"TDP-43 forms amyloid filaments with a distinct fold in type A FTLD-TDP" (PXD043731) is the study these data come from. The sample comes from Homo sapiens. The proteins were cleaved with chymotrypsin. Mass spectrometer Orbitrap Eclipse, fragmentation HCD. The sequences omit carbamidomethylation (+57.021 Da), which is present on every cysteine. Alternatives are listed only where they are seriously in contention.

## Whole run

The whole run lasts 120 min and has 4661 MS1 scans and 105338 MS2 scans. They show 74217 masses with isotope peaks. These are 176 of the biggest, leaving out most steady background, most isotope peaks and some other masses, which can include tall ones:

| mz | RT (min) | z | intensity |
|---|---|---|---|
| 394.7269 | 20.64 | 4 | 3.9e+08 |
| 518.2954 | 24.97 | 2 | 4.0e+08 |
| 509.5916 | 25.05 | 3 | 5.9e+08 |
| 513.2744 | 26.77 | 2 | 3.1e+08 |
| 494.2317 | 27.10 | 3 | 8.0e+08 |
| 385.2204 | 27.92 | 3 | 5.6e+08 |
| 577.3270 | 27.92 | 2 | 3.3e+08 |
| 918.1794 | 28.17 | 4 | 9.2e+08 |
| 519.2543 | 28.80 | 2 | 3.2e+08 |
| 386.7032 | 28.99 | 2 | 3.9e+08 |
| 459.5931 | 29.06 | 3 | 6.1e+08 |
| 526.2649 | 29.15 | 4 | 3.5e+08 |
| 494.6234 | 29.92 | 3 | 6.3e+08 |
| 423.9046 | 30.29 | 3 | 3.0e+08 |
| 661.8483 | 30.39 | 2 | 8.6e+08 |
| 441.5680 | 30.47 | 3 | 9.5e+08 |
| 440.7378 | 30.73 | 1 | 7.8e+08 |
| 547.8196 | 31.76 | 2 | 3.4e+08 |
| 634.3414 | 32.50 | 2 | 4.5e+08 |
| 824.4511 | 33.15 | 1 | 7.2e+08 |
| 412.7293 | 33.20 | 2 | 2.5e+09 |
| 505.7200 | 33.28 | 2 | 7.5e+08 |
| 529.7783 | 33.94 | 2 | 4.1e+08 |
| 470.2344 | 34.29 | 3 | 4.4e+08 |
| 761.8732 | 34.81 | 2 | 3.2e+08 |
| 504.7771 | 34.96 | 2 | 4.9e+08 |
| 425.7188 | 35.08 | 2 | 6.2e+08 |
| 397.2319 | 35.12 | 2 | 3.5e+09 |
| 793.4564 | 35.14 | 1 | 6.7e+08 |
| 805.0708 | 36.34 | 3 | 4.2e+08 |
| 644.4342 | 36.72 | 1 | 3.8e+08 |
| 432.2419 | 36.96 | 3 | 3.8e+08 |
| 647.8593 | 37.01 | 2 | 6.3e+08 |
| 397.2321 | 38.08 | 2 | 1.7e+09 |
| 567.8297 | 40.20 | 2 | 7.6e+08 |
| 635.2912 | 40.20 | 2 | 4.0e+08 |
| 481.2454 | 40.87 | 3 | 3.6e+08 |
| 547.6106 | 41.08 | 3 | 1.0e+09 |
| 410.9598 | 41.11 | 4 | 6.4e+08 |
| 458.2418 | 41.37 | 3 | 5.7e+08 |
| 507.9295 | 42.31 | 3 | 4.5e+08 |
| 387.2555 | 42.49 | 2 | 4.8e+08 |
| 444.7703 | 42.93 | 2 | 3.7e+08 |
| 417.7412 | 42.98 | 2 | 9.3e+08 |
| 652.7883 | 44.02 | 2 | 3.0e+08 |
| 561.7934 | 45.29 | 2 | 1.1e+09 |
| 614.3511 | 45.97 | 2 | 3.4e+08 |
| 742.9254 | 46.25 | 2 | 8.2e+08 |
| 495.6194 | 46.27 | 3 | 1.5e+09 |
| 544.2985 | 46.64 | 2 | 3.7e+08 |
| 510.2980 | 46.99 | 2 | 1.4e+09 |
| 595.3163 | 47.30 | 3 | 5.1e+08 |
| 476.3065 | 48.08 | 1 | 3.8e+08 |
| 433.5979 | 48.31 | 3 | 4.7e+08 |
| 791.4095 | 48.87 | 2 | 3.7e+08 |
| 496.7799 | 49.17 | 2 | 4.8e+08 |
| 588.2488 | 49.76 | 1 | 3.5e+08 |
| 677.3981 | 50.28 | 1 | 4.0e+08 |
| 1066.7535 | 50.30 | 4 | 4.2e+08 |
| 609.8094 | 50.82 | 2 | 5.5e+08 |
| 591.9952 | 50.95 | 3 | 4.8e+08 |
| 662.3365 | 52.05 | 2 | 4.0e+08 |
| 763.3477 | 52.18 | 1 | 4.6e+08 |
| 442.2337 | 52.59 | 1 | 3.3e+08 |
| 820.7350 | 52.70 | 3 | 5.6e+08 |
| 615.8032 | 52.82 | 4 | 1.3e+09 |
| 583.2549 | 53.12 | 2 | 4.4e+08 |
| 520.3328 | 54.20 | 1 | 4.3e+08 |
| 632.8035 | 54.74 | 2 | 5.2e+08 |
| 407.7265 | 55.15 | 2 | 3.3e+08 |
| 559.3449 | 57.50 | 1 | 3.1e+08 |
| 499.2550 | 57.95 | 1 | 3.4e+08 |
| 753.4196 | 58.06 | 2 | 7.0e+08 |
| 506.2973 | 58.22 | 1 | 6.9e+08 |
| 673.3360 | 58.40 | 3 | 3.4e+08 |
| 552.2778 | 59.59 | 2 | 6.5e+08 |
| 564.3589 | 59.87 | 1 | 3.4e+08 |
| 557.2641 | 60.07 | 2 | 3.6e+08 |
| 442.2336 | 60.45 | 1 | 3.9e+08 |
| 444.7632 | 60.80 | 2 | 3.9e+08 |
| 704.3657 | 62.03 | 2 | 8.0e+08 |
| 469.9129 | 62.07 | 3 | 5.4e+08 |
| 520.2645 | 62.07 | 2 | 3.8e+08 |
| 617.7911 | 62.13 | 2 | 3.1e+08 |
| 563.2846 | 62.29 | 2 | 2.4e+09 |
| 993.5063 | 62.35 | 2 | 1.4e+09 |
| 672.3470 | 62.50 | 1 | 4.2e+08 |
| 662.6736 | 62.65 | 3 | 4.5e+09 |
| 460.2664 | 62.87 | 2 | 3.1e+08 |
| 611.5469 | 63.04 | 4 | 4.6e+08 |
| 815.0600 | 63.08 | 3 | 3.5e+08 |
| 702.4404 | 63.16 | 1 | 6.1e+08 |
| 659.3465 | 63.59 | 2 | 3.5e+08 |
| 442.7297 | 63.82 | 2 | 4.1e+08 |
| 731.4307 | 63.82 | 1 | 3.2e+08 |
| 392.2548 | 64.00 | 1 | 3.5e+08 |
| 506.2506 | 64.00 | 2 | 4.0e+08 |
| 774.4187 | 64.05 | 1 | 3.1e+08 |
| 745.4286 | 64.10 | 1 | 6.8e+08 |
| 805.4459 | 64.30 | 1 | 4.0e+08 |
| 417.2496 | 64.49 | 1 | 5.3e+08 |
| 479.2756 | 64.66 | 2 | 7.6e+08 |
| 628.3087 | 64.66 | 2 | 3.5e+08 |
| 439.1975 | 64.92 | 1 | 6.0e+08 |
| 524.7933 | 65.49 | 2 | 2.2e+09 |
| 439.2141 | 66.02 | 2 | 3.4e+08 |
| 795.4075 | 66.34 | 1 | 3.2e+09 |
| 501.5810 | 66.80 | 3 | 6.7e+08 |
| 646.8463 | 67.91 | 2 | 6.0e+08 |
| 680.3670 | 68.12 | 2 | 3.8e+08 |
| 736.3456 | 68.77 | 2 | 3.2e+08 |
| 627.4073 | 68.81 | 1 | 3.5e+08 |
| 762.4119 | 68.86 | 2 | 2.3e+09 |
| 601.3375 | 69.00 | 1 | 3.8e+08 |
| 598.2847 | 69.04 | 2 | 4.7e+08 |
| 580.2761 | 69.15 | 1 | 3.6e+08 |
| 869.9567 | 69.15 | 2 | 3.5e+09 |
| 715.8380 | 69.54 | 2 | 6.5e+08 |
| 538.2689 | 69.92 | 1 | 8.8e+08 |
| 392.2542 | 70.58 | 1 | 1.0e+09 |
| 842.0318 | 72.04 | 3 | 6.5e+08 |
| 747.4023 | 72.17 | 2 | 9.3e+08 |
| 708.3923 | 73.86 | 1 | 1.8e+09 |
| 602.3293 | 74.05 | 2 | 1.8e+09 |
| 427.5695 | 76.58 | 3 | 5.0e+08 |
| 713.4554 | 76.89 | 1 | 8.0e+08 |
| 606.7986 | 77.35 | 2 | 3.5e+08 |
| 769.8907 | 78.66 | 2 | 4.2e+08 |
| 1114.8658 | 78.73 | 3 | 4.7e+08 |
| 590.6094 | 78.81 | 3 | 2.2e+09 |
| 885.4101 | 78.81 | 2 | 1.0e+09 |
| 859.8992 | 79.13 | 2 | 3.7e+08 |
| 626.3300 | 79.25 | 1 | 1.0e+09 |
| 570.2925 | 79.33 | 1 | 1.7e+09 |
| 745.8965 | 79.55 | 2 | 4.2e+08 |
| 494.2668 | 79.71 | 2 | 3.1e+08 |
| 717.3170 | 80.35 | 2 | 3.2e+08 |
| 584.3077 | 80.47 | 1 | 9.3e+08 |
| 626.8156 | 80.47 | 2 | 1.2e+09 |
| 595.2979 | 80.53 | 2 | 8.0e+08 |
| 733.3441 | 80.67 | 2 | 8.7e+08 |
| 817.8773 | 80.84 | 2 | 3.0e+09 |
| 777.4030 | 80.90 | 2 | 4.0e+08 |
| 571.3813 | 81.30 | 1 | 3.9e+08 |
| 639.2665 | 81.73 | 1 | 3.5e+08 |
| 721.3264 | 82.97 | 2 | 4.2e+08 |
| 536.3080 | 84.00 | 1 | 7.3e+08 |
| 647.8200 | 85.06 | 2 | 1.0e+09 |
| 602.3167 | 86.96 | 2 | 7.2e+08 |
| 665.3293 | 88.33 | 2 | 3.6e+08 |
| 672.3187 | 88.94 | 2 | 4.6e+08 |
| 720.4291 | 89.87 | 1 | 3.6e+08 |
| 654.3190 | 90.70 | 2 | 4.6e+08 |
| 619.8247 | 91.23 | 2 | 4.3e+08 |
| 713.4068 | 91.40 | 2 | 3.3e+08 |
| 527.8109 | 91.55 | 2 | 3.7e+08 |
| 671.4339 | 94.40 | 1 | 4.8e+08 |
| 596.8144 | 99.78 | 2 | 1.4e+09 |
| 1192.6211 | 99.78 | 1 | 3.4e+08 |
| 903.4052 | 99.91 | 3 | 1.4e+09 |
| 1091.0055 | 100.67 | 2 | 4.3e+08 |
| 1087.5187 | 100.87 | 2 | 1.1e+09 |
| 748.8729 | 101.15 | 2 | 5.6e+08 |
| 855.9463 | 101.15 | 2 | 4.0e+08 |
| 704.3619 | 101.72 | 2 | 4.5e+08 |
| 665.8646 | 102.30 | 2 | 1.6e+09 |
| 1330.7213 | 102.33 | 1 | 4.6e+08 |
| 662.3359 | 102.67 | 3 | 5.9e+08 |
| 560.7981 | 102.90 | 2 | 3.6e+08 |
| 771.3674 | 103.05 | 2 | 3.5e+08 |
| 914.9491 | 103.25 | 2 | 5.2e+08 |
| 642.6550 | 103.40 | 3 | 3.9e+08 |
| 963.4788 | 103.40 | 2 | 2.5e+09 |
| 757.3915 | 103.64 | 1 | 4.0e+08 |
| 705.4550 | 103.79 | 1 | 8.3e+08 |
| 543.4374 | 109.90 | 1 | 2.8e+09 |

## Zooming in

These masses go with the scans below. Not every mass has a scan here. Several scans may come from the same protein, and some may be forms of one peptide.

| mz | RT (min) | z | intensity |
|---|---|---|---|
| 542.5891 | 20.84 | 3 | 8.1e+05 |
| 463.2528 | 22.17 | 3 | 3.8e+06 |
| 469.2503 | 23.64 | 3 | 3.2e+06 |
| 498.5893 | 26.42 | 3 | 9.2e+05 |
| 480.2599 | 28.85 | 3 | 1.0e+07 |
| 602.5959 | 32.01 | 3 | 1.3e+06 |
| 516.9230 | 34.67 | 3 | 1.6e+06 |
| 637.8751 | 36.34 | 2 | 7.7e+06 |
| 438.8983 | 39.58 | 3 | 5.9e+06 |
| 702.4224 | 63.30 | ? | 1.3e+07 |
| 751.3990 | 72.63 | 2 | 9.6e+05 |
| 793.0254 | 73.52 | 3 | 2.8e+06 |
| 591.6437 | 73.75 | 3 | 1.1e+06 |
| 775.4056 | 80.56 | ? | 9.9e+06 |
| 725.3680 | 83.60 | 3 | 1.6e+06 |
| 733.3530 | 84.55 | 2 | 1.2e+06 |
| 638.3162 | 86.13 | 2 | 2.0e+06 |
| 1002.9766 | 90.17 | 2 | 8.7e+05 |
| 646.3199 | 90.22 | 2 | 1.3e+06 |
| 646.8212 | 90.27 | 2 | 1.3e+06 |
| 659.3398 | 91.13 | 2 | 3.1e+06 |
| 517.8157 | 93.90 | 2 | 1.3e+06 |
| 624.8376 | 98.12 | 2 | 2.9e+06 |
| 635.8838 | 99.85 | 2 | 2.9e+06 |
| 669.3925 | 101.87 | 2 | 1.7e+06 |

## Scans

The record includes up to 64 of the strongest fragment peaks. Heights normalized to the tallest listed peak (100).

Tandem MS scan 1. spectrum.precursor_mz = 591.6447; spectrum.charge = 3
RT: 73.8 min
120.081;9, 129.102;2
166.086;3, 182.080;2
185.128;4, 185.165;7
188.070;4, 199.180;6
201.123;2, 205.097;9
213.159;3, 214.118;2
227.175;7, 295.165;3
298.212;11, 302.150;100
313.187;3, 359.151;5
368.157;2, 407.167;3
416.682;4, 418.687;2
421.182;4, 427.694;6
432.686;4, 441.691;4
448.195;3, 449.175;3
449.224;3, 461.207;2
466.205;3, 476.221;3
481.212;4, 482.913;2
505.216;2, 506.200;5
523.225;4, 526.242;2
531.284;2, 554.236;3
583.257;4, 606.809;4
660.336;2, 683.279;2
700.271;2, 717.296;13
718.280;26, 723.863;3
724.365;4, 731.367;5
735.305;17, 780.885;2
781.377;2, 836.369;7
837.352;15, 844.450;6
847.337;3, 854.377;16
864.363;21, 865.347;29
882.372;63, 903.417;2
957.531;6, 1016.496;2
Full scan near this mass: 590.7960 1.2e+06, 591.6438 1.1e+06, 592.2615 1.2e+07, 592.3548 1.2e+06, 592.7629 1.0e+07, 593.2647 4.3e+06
Putative IDs: {"LVNPDDAEELGRVKAF": "fairly confident, 90%"}
Fragment ions: 120.081 = imm. F | 166.086 = y1+ | 185.165 = a2+ | 213.159 = b2+ | 482.913 = y13+++ | 723.863 = y13++ | 724.365 = y13++ iso1 | 780.885 = y14++ | 836.369 = b8-H2O+
Probable second peptide in the scan: QAEHGPDFPW, 2+, precursor 592.26. Ions: 205.097 = y1+ | 302.150 = y2+ | 466.205 = b4+ | 523.225 = b5+ | 735.305 = b7+ | 882.372 = b8+

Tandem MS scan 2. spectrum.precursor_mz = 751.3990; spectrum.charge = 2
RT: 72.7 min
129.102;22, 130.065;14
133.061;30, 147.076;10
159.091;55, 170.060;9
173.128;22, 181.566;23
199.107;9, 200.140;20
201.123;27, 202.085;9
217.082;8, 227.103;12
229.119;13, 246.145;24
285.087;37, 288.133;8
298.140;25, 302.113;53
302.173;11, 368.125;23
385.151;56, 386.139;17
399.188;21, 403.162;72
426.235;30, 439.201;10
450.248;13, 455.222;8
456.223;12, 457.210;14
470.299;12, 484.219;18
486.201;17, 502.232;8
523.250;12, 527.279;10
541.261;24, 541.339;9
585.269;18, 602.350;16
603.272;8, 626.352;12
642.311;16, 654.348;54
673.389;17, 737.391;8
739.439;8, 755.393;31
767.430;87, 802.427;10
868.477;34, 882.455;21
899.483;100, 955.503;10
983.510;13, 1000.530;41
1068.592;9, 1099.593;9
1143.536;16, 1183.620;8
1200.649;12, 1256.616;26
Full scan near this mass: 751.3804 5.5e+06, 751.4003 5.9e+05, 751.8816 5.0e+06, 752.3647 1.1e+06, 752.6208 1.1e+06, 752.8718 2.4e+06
Putative IDs: no confident match

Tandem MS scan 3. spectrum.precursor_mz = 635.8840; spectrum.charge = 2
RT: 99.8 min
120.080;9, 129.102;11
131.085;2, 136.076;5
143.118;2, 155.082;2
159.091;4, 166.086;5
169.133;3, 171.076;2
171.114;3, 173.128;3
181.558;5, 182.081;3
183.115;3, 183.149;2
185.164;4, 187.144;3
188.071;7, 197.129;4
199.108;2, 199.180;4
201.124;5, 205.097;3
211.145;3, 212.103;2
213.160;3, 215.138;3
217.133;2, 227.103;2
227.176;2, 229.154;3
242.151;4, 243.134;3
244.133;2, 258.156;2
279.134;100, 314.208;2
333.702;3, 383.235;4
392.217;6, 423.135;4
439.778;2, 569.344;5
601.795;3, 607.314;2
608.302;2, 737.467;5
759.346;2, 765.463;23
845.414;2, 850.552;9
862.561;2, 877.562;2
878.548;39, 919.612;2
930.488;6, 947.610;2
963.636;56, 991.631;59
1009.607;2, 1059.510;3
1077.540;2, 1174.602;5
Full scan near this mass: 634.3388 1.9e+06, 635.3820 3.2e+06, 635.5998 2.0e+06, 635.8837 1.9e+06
Putative IDs: {"TRLPTPVLLPY at M+1": "confident, 99%"}
Fragment ions: 136.076 = imm. Y | 169.133 = int PV-CO | 171.114 = int PT-CO | 182.081 = y1+ | 183.149 = int LP-CO | 185.164 = int VL-CO | 197.129 = int PV | 199.108 = int PT | 199.180 = int LL-CO | 211.145 = int LP | 213.160 = int VL | 227.176 = int LL | 258.156 = b2+ | 279.134 = y2+ | 333.702 = b6++ | 383.235 = b7++ | 392.217 = y3+ | 439.778 = b8++ | 569.344 = b5+ | 737.467 = a7+ | 765.463 = b7+ | 850.552 = a8+ | 878.548 = b8+ | 963.636 = a9+ | 991.631 = b9+

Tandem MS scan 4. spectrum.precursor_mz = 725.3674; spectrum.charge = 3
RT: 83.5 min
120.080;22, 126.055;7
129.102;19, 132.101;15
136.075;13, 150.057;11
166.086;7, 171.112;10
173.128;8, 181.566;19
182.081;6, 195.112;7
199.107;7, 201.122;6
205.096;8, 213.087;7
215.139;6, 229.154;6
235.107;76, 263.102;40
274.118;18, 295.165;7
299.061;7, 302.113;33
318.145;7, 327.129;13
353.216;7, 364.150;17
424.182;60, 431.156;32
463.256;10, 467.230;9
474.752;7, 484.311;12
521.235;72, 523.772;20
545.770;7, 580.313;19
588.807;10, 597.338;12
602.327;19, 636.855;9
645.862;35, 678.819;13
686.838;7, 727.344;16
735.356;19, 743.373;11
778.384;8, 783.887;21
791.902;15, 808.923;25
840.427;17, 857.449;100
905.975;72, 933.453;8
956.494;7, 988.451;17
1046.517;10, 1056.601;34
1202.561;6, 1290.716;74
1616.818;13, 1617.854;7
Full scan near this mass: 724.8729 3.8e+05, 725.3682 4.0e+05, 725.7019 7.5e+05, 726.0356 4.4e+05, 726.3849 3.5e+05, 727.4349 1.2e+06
Putative IDs: {"DFTPPPNDPHGIQREDLIL": "fairly confident, 90%"}
Fragment ions: 120.080 = imm. F | 132.101 = y1+ | 171.112 = int GI | 195.112 = int PP | 199.107 = int TP | 213.087 = int DP | 235.107 = a2+ | 263.102 = b2+ | 327.129 = int PND | 364.150 = b3+ | 424.182 = int PPND | 521.235 = int PPPND | 597.338 = y10++ | 636.855 = y11-H2O++ | 645.862 = y11++ | 808.923 = y14++ | 857.449 = y15++ | 905.975 = y16++ | 956.494 = y17++ | 1056.601 = y9+ | 1290.716 = y11+

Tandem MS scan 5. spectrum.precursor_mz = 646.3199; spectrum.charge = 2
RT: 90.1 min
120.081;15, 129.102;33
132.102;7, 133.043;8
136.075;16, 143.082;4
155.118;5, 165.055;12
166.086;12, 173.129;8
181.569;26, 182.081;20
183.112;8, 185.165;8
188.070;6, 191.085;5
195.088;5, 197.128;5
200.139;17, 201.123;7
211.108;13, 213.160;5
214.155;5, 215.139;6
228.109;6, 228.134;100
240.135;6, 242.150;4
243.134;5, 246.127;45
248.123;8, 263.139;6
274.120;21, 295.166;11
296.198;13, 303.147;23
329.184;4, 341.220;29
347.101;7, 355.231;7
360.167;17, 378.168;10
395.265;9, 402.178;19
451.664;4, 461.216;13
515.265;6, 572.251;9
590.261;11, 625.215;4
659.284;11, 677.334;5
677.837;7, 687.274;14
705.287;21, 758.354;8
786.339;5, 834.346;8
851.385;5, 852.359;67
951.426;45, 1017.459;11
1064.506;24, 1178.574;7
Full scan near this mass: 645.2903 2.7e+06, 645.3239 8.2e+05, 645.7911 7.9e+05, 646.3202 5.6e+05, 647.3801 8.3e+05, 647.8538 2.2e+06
Putative IDs: {"INIVFDETGHF": "confident, 99%"}
Fragment ions: 120.081 = imm. F | 166.086 = y1+ | 185.165 = int IV-CO | 195.088 = int GH | 200.139 = a2+ | 211.108 = b2-NH3+ | 213.160 = int IV | 228.134 = b2+ | 303.147 = y2+ | 341.220 = b3+ | 360.167 = y3+ | 461.216 = y4+ | 572.251 = y5-H2O+ | 590.261 = y5+ | 687.274 = y6-H2O+ | 705.287 = y6+ | 834.346 = y7-H2O+ | 852.359 = y7+ | 951.426 = y8+ | 1064.506 = y9+

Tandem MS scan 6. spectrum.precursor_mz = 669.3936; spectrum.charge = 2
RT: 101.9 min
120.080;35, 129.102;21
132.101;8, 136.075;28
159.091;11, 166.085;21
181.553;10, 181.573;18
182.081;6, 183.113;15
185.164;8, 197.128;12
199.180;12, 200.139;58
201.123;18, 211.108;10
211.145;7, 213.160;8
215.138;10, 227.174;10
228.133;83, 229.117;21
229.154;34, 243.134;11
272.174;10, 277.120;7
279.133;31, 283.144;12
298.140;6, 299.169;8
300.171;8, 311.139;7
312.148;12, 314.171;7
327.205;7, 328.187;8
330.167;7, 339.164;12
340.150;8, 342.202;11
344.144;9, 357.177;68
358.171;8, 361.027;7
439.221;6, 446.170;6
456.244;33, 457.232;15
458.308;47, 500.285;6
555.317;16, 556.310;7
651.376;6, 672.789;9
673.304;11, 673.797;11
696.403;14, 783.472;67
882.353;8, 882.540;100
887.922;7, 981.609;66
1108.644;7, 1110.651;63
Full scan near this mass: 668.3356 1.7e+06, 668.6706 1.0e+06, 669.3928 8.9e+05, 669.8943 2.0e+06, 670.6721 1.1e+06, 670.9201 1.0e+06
Putative IDs: {"NLEVVLPDGRLL": "confident, 99%"}
Fragment ions: 132.101 = y1+ | 185.164 = int VL-CO | 200.139 = a2+ | 201.123 = int EV-CO | 211.108 = b2-NH3+ | 211.145 = int LP | 213.160 = int VL | 215.138 = int LE-CO | 227.174 = y2-H2O+ | 228.133 = b2+ | 229.117 = int EV | 243.134 = int LE | 328.187 = int EVV | 339.164 = b3-H2O+ | 340.150 = b3-NH3+ | 342.202 = int LEV | 357.177 = b3+ | 439.221 = b4-NH3+ | 456.244 = b4+ | 458.308 = y4+ | 555.317 = b5+ | 556.310 = y5-NH3+ | 651.376 = b6-NH3+ | 783.472 = y7+ | 882.540 = y8+ | 981.609 = y9+ | 1110.651 = y10+

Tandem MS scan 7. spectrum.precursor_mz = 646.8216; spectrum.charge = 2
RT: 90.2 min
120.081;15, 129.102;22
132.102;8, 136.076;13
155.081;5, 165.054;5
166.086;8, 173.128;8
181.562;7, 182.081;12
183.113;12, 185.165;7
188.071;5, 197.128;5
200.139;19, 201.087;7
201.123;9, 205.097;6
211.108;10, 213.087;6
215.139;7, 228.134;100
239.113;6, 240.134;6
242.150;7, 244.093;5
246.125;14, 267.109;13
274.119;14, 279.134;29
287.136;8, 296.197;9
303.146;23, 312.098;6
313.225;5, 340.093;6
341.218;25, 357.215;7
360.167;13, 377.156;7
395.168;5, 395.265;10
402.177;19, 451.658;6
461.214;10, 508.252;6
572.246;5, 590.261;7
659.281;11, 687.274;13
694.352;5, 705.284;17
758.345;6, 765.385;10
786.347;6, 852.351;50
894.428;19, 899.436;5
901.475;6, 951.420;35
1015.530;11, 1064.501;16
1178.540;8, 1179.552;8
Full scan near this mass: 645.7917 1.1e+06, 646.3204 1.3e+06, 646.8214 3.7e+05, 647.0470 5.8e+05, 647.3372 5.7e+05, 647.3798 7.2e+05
Putative IDs: {"INIVFDETGHF at M+1": "confident, 99%"}
Fragment ions: 120.081 = imm. F | 166.086 = y1+ | 200.139 = a2+ | 211.108 = b2-NH3+ | 228.134 = b2+ | 303.146 = y2+ | 313.225 = a3+ | 341.218 = b3+ | 360.167 = y3+ | 461.214 = y4+ | 572.246 = y5-H2O+ | 590.261 = y5+ | 687.274 = y6-H2O+ | 705.284 = y6+ | 852.351 = y7+ | 951.420 = y8+ | 1064.501 = y9+ | 1178.540 = y10+ | 1179.552 = y10+ iso1

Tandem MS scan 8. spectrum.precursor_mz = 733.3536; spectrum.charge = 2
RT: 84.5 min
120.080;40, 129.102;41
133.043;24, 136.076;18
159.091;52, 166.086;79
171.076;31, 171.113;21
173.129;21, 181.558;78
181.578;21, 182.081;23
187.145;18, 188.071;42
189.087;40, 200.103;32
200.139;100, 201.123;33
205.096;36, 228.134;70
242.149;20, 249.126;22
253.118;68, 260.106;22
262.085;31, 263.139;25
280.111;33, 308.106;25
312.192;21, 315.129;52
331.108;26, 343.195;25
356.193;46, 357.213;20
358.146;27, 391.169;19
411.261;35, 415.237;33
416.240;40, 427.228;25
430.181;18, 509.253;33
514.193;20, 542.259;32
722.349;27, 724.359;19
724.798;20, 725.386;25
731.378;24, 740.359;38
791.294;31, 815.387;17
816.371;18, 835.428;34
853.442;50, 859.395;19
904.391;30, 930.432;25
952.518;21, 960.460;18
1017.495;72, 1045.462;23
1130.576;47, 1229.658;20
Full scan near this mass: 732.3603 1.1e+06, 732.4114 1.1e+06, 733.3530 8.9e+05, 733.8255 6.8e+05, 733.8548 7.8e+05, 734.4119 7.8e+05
Putative IDs: {"NIQADPTIVCTSF": "confident, 99%"}
Fragment ions: 120.080 = imm. F | 133.043 = imm. C(cam) | 166.086 = y1+ | 200.139 = a2+ | 228.134 = b2+ | 253.118 = y2+ | 312.192 = int PTI | 315.129 = int QAD | 356.193 = b3+ | 411.261 = int PTIV | 427.228 = b4+ | 514.193 = y4+ | 542.259 = b5+ | 722.349 = b7-H2O+ | 724.359 = p-H2O++ | 740.359 = b7+ | 835.428 = b8-H2O+ | 853.442 = b8+ | 952.518 = b9+

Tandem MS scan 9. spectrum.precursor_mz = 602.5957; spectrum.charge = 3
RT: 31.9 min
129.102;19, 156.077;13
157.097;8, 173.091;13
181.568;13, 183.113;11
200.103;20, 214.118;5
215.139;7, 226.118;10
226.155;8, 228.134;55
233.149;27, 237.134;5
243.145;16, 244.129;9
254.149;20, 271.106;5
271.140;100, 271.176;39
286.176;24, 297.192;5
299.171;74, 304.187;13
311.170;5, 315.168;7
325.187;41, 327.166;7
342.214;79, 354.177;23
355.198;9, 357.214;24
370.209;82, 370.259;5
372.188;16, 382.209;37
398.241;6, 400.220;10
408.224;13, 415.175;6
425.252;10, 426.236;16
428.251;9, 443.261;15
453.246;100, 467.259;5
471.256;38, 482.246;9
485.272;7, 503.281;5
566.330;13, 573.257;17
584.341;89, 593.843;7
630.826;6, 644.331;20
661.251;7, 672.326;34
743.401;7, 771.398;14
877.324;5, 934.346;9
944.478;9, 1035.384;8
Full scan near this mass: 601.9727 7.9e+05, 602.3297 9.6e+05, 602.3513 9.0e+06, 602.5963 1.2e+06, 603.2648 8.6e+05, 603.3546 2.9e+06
Putative IDs: {"RQGACVVTGSEDMCVH": "fairly confident, 90%"}
Fragment ions: 156.077 = y1+ | 237.134 = y2-H2O+ | 415.175 = y3+ | 573.257 = b5+ | 644.331 = a6+ | 661.251 = y5+ | 672.326 = b6+ | 743.401 = a7+ | 771.398 = b7+ | 877.324 = y7+ | 934.346 = y8+ | 1035.384 = y9+

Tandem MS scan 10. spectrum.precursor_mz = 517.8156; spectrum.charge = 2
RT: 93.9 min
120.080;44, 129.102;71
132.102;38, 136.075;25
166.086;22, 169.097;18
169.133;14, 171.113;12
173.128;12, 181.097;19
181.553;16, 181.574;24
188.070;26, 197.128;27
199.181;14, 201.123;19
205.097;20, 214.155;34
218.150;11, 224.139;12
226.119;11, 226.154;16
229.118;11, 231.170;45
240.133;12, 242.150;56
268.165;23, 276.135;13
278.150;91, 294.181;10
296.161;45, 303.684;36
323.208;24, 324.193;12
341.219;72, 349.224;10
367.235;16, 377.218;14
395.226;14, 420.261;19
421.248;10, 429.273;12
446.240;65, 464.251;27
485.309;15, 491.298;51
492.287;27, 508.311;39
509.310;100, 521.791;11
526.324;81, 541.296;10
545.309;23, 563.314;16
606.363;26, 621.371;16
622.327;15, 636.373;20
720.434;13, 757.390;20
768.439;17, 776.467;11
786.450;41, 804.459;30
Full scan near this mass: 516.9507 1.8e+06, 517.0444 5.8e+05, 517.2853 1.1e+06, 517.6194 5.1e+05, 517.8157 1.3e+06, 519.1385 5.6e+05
Putative IDs: {"QLVPAPPTVL": "confident, 99%"}
Fragment ions: 132.102 = y1+ | 169.097 = int PA | 169.133 = int VP-CO | 173.128 = int TV-CO | 197.128 = int VP | 201.123 = int TV | 214.155 = a2+ | 224.139 = b2-H2O+ | 231.170 = y2+ | 242.150 = b2+ | 268.165 = int VPA | 278.150 = int PPT-H2O | 296.161 = int PPT | 323.208 = b3-H2O+ | 324.193 = b3-NH3+ | 341.219 = b3+ | 395.226 = int PPTV | 420.261 = b4-H2O+ | 421.248 = b4-NH3+ | 429.273 = y4+ | 464.251 = int PAPPT | 491.298 = b5-H2O+ | 492.287 = b5-NH3+ | 508.311 = y5-H2O+ | 509.310 = b5+ | 526.324 = y5+ | 606.363 = b6+ | 776.467 = a8+ | 786.450 = b8-H2O+ | 804.459 = b8+

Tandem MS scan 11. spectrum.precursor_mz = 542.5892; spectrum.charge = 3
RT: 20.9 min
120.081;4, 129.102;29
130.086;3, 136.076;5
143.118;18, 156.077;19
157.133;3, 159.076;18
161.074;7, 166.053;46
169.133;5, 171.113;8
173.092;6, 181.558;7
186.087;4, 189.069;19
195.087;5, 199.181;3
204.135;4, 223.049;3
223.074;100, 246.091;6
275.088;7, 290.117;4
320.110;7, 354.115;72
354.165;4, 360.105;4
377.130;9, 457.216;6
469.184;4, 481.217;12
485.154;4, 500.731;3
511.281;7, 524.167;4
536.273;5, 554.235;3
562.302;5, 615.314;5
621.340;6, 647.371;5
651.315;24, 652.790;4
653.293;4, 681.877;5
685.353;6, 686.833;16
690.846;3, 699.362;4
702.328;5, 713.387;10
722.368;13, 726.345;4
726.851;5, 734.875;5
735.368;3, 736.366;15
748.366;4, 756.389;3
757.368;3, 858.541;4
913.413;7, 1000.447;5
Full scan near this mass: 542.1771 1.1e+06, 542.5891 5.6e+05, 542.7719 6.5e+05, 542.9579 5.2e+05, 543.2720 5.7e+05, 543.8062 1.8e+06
Putative IDs: {"ALHGTCTGEHGIGMGK": "fairly confident, 85%"}
Fragment ions: 129.102 = y1-H2O+ | 130.086 = y1-NH3+ | 157.133 = a2+ | 204.135 = y2+ | 481.217 = y14+++ | 562.302 = y6+ | 652.790 = y13++ | 653.293 = y13++ iso1 | 699.362 = y7+

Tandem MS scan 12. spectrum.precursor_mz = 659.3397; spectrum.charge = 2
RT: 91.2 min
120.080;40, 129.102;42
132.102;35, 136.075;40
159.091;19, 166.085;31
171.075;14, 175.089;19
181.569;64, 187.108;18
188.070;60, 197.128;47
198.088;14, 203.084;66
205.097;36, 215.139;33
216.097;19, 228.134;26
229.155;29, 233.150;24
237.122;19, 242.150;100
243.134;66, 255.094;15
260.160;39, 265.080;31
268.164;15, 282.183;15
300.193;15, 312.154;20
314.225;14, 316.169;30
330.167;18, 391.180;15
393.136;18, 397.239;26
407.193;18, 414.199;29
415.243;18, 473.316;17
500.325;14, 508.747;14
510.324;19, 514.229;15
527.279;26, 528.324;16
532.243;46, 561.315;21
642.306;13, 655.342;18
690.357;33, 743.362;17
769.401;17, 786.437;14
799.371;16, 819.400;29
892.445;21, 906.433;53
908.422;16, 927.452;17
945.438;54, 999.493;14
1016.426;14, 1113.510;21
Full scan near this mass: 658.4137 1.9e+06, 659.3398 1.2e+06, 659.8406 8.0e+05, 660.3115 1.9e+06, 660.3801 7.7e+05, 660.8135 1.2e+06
Putative IDs: {"MALTDPSTQLQL": "confident, 98%"}
Fragment ions: 132.102 = y1+ | 175.089 = a2+ | 203.084 = b2+ | 242.150 = y2-H2O+ | 243.134 = y2-NH3+ | 260.160 = y2+ | 312.154 = int LTD-H2O | 316.169 = b3+ | 330.167 = int LTD | 414.199 = int PSTQ | 514.229 = b5-H2O+ | 527.279 = int PSTQL | 532.243 = b5+ | 655.342 = int PSTQLQ | 769.401 = y7-NH3+ | 786.437 = y7+ | 799.371 = b8-H2O+ | 945.438 = b9+

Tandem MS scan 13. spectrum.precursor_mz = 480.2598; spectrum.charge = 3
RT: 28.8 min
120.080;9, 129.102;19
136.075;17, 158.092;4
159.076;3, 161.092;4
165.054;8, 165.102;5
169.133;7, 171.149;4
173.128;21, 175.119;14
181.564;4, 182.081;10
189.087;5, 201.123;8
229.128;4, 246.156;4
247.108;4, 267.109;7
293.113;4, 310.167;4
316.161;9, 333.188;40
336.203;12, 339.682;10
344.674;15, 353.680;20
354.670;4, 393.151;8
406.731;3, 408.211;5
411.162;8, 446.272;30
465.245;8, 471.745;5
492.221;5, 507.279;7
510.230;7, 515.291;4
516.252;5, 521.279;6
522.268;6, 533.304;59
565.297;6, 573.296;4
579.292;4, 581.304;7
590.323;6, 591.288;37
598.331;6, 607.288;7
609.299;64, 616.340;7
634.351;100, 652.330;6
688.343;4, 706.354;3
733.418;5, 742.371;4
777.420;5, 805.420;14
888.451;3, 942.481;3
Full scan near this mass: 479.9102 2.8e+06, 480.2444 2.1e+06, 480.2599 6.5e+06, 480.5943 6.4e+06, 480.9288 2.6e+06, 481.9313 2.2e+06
Putative IDs: {"VVHEGSPVTSISAR": "confident, 99%"}
Fragment ions: 158.092 = y1-NH3+ | 159.076 = int SA | 161.092 = int TS-CO | 171.149 = a2+ | 173.128 = int VT-CO | 175.119 = y1+ | 189.087 = int TS | 201.123 = int VT | 229.128 = y2-NH3+ | 246.156 = y2+ | 267.109 = int HE | 316.161 = y3-NH3+ | 333.188 = y3+ | 336.203 = b3+ | 344.674 = b7-H2O++ | 353.680 = b7++ | 406.731 = y8-H2O++ | 411.162 = int HEGS | 446.272 = y4+ | 465.245 = b4+ | 515.291 = y5-H2O+ | 522.268 = b5+ | 533.304 = y5+ | 581.304 = a6+ | 591.288 = b6-H2O+ | 609.299 = b6+ | 616.340 = y6-H2O+ | 634.351 = y6+ | 688.343 = b7-H2O+ | 706.354 = b7+ | 733.418 = y7+ | 777.420 = a8+ | 805.420 = b8+ | 888.451 = b9-H2O+

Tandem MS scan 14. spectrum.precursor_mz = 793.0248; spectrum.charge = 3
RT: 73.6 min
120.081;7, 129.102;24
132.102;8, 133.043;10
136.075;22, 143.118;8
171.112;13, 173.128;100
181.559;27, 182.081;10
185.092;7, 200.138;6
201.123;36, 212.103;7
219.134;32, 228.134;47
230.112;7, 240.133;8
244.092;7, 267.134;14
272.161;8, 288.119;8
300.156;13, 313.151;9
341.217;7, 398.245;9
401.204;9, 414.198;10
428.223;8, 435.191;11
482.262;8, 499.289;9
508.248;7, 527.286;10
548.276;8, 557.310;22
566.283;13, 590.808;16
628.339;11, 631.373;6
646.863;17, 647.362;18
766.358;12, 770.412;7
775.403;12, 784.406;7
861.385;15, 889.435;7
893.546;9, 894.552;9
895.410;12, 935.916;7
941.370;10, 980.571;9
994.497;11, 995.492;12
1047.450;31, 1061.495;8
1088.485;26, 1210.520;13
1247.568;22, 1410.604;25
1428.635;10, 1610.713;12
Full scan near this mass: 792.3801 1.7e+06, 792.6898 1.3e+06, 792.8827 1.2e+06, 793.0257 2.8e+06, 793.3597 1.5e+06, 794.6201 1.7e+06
Putative IDs: {"TVAQNERFDADYAEKMAGCSL at M+1": "fairly confident, 90%"}
Fragment ions: 120.081 = imm. F | 132.102 = y1+ | 133.043 = imm. C(cam) | 136.075 = imm. Y | 173.128 = a2+ | 201.123 = b2+ | 219.134 = y2+ | 272.161 = b3+ | 766.358 = y7+ | 861.385 = b15-NH3++ | 895.410 = y8+ | 1061.495 = b9+ | 1088.485 = y19++ | 1247.568 = b11+ | 1610.713 = b14+

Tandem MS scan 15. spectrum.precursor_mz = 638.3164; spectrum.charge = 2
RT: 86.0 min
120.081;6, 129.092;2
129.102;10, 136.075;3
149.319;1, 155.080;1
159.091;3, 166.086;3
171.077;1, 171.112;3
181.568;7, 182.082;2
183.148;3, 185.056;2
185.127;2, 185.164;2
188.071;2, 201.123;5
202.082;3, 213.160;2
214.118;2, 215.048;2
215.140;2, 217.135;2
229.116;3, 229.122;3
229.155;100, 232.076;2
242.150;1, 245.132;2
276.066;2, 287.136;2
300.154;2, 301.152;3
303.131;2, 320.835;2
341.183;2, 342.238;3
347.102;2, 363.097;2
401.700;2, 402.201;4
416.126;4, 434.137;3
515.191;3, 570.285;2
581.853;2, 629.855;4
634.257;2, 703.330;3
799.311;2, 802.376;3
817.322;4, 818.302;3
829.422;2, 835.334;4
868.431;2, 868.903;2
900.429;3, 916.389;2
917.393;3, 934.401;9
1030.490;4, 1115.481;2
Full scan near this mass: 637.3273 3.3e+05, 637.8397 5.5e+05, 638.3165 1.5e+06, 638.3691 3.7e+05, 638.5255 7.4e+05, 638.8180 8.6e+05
Putative IDs: {"ACDSVTSNVLPL": "confident, 99%"}
Fragment ions: 185.164 = int VL-CO | 201.123 = int VT | 202.082 = int SN | 213.160 = int VL | 214.118 = int NV | 229.155 = y2+ | 232.076 = b2+ | 276.066 = int CD | 301.152 = int SNV | 303.131 = int TSN | 342.238 = y3+ | 347.102 = b3+ | 363.097 = int CDS | 402.201 = int VTSN | 416.126 = b4-H2O+ | 434.137 = b4+ | 515.191 = b5-H2O+ | 634.257 = b6+ | 817.322 = b8-H2O+ | 818.302 = b8-NH3+ | 835.334 = b8+ | 916.389 = b9-H2O+ | 934.401 = b9+

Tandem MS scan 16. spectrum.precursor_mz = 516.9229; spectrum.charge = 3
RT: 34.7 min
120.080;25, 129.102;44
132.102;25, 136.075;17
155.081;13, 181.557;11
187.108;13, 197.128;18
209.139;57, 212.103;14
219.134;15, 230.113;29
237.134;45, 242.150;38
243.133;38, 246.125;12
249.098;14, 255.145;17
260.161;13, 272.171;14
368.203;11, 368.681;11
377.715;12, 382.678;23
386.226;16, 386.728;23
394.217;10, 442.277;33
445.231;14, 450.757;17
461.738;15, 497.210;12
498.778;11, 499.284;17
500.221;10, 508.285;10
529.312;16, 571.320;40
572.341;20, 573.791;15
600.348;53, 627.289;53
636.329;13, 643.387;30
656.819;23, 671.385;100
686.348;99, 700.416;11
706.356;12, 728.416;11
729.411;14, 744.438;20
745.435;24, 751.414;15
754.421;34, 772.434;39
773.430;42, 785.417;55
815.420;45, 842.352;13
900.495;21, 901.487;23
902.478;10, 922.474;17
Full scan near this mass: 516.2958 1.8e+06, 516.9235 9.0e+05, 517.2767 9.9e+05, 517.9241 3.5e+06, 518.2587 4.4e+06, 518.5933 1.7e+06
Putative IDs: {"HVFDQHVDEAVPR": "confident, 99%"}
Fragment ions: 120.080 = imm. F | 209.139 = a2+ | 237.134 = b2+ | 255.145 = y2-NH3+ | 272.171 = y2+ | 382.678 = b6++ | 442.277 = y4+ | 461.738 = y8++ | 571.320 = y5+ | 627.289 = b5+ | 656.819 = y11++ | 686.348 = y6+ | 706.356 = y12++ | 785.417 = y7+ | 922.474 = y8+

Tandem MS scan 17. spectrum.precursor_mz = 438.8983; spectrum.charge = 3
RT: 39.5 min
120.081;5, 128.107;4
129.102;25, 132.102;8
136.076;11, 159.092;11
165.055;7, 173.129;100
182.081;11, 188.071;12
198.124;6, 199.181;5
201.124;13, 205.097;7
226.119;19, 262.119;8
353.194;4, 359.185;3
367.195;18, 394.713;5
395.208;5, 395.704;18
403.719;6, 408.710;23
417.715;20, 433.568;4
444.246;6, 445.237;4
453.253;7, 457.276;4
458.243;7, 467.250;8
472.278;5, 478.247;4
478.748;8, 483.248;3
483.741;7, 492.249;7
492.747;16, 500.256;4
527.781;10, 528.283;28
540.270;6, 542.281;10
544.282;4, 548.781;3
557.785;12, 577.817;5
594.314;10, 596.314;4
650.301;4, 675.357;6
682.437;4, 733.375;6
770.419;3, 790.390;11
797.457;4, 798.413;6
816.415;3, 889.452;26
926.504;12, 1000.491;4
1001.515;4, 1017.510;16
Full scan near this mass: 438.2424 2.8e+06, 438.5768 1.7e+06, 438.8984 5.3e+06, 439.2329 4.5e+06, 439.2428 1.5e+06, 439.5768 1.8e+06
Putative IDs: {"SLPQVDRHTVY": "confident, 99%"}
Fragment ions: 136.076 = imm. Y | 173.129 = a2+ | 182.081 = y1+ | 201.124 = b2+ | 445.237 = y7++ | 458.243 = b8-H2O++ | 467.250 = b8++ | 500.256 = y8-H2O++ | 548.781 = y9-H2O++ | 557.785 = y9++ | 596.314 = int PQVDR | 675.357 = y5+ | 733.375 = int PQVDRH | 790.390 = y6+ | 889.452 = y7+ | 1000.491 = y8-NH3+ | 1017.510 = y8+

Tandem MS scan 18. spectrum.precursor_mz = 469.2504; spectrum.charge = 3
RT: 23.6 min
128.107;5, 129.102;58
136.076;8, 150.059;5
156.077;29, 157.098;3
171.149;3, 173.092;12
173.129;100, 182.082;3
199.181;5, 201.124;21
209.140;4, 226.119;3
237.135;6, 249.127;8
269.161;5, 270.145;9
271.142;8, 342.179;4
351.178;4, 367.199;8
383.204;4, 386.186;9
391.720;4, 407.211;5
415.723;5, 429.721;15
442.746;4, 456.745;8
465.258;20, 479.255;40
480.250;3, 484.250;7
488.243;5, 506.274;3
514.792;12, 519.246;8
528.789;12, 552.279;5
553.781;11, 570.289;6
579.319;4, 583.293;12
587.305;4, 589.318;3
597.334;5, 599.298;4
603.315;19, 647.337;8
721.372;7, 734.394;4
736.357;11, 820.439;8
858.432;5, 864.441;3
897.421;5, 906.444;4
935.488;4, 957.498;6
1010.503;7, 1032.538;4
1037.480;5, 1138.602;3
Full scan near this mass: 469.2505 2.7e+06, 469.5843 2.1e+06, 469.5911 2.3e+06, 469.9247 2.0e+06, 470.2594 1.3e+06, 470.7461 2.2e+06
Putative IDs: {"TVVGNAKHNVHVM": "confident, 99%"}
Fragment ions: 150.059 = y1+ | 173.129 = a2+ | 201.124 = b2+ | 249.127 = y2+ | 271.142 = int VGN | 342.179 = int VGNA | 351.178 = int HNV | 386.186 = y3+ | 553.781 = y10++ | 579.319 = b11++ | 599.298 = y5+ | 603.315 = y11++ | 736.357 = y6+ | 935.488 = y8+

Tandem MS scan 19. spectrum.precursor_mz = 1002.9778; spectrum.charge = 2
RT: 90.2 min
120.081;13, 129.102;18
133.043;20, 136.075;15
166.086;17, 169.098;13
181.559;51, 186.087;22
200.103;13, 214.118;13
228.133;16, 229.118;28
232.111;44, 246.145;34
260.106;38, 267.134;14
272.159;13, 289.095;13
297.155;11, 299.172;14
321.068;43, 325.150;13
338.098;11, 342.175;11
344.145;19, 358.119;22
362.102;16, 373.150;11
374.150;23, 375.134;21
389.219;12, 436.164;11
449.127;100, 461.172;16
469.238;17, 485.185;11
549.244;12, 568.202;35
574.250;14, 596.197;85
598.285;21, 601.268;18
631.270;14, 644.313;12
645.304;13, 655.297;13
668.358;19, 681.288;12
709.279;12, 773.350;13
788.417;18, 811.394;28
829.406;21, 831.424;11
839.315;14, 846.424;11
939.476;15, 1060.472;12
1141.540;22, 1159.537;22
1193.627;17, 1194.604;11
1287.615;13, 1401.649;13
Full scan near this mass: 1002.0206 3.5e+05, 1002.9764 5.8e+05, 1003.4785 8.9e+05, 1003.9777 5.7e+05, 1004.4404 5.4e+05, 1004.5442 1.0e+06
Putative IDs: {"GTGTGLEGGVCAVQGGVCVNL": "fairly confident, 90%"}
Fragment ions: 133.043 = imm. C(cam) | 214.118 = int GGV | 228.133 = y2-H2O+ | 229.118 = y2-NH3+ | 246.145 = y2+ | 272.159 = int TGL | 299.172 = int AVQ | 342.175 = int VQGG | 374.150 = int CVN | 469.238 = b6-H2O+ | 598.285 = b7-H2O+ | 644.313 = y6-NH3+ | 655.297 = b8-H2O+ | 811.394 = b10-H2O+ | 829.406 = b10+ | 846.424 = y8+ | 1060.472 = b12+ | 1141.540 = b13-H2O+ | 1159.537 = b13+ | 1287.615 = b14+ | 1401.649 = b16+

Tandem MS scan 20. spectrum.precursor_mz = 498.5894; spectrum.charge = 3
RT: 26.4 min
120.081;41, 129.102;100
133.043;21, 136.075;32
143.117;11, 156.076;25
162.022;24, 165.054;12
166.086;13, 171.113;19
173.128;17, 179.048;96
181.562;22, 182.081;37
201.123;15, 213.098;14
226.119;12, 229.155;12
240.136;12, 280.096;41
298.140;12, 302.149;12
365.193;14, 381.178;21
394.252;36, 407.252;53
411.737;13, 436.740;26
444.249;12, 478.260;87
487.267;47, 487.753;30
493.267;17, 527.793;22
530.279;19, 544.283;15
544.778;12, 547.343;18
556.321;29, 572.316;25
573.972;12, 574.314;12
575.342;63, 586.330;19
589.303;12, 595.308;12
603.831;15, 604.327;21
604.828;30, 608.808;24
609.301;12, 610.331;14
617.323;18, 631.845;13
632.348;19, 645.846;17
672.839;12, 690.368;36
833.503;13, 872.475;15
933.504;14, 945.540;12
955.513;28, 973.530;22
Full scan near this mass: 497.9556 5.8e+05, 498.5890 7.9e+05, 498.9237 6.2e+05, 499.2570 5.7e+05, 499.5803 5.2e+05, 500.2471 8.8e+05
Putative IDs: {"RLHPAPEATVAATC": "confident, 99%"}
Fragment ions: 133.043 = imm. C(cam) | 179.048 = y1+ | 280.096 = y2+ | 298.140 = int APE | 407.252 = b3+ | 436.740 = b8++ | 478.260 = b9-H2O++ | 487.267 = b9++ | 527.793 = b10-H2O++ | 547.343 = a5+ | 572.316 = b11++ | 575.342 = b5+ | 872.475 = b8+ | 955.513 = b9-H2O+ | 973.530 = b9+

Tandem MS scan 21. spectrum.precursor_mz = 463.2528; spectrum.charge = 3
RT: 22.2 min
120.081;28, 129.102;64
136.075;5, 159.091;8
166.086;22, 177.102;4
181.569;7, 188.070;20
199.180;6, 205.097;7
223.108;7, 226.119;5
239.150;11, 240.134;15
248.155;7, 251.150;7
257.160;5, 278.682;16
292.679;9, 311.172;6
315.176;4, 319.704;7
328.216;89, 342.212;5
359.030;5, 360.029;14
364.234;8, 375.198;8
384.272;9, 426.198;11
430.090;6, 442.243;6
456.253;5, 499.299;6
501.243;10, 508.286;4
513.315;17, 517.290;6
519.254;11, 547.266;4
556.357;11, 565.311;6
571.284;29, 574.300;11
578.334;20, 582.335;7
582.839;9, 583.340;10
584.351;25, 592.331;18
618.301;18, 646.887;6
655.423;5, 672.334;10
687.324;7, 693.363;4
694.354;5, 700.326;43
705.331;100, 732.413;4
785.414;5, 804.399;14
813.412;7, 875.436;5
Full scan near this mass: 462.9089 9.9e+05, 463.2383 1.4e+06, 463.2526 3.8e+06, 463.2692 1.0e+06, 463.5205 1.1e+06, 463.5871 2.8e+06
Putative IDs: {"VRKEAVSARGEW": "confident, 99%"}
Fragment ions: 120.081 = b2-NH3++ | 159.091 = imm. W | 205.097 = y1+ | 239.150 = b2-NH3+ | 248.155 = b4-H2O++ | 257.160 = b4++ | 292.679 = b5++ | 315.176 = int SAR | 342.212 = b6++ | 384.272 = b3+ | 499.299 = b9++ | 513.315 = b4+ | 547.266 = y4+ | 556.357 = a5+ | 584.351 = b5+ | 592.331 = b11++ | 618.301 = y5+ | 687.324 = y6-H2O+ | 705.331 = y6+ | 804.399 = y7+ | 875.436 = y8+
Probable second peptide in the scan: LIHGSGQNKTQGF, 3+, precursor 462.91. Ions: 166.086 = y1+ | 223.108 = y2+ | 364.234 = b3+ | 508.286 = b5+ | 565.311 = b6+ | 693.363 = b7+ | 694.354 = y6+

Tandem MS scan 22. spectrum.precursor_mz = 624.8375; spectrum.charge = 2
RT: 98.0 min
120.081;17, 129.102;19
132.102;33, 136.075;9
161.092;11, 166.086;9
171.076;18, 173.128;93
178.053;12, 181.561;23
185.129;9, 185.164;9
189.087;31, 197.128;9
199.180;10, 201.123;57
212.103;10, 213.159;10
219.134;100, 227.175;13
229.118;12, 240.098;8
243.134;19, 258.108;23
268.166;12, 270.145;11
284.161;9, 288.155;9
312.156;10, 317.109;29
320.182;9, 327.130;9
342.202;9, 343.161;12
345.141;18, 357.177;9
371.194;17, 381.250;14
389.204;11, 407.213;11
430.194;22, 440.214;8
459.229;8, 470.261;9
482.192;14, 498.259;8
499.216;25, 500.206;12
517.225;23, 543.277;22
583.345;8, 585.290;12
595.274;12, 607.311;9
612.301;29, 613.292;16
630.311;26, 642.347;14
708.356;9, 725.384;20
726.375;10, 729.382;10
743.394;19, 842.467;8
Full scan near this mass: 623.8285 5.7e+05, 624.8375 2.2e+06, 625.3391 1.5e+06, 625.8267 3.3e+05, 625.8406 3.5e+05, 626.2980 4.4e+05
Putative IDs: {"SLSNDILVSTSL": "confident, 99%"}
Fragment ions: 132.102 = y1+ | 161.092 = int ST-CO | 171.076 = int ST-H2O | 173.128 = a2+ | 185.164 = int LV-CO | 189.087 = int ST | 199.180 = int IL-CO | 201.123 = b2+ | 213.159 = int LV | 219.134 = y2+ | 227.175 = int IL | 229.118 = int DI | 270.145 = b3-H2O+ | 288.155 = b3+ | 317.109 = int SND | 320.182 = y3+ | 342.202 = int DIL | 343.161 = int NDI | 389.204 = y4-H2O+ | 407.213 = y4+ | 430.194 = int LSND | 499.216 = b5-H2O+ | 517.225 = b5+ | 612.301 = b6-H2O+ | 630.311 = b6+ | 725.384 = b7-H2O+ | 743.394 = b7+ | 842.467 = b8+

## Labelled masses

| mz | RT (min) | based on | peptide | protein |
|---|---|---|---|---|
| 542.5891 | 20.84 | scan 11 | ALHGTCTGEHGIGMGK | LDHD |
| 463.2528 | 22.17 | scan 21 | VRKEAVSARGEW | MMS19 |
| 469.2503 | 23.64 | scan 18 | TVVGNAKHNVHVM | WDR13 |
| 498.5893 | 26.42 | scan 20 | RLHPAPEATVAATC | LDHD |
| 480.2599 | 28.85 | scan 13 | VVHEGSPVTSISAR | WDR13 |
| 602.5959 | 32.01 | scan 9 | RQGACVVTGSEDMCVH | WDR13 |
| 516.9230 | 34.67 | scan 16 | HVFDQHVDEAVPR | WDR13 |
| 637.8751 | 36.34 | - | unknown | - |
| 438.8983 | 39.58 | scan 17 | SLPQVDRHTVY | MMS19 |
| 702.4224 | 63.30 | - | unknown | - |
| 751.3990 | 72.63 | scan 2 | unknown | - |
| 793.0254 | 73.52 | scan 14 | TVAQNERFDADYAEKMAGCSL at M+1 | SULT1A1 (or a close relative) |
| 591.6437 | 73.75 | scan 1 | LVNPDDAEELGRVKAF | LDHD |
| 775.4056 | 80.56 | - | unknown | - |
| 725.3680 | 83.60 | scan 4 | DFTPPPNDPHGIQREDLIL | MMS19 |
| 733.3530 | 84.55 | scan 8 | NIQADPTIVCTSF | PPWD1 |
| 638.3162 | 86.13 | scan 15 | ACDSVTSNVLPL | MMS19 |
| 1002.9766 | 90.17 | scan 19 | GTGTGLEGGVCAVQGGVCVNL | LDHD |
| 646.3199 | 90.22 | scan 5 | INIVFDETGHF | PPWD1 |
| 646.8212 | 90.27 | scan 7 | INIVFDETGHF at M+1 | PPWD1 |
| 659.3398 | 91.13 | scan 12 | MALTDPSTQLQL | MMS19 |
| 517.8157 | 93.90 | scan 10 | QLVPAPPTVL | WDR13 |
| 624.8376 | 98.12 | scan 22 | SLSNDILVSTSL | WDR13 |
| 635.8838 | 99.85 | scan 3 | TRLPTPVLLPY at M+1 | MMS19 |
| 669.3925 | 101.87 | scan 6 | NLEVVLPDGRLL | LDHD |

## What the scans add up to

- Scans 1, 6, 11, 19 and 20: 5 peptides of Probable D-lactate dehydrogenase, mitochondrial (LDHD, Q86WU2). These scans cover residues 96-116, 189-200, 261-274, 432-447 and 457-472 of its 507 residues.
- Scans 3, 4, 12, 15, 17 and 21: 6 peptides of MMS19 nucleotide excision repair protein homolog (MMS19, Q96T76). These scans cover residues 142-152, 225-243, 385-396, 450-461, 982-992 and 1011-1022 of its 1030 residues.
- Scans 5, 7 and 8: 2 peptides of Peptidylprolyl isomerase domain and WD repeat-containing protein 1 (PPWD1, Q96BP3). These scans cover residues 359-369 and 431-443 of its 646 residues.
- Scans 9, 10, 13, 16, 18 and 22: 6 peptides of WD repeat-containing protein 13 (WDR13, Q9H1Z4). These scans cover residues 165-177, 201-210, 226-237, 276-288, 347-360 and 419-434 of its 485 residues.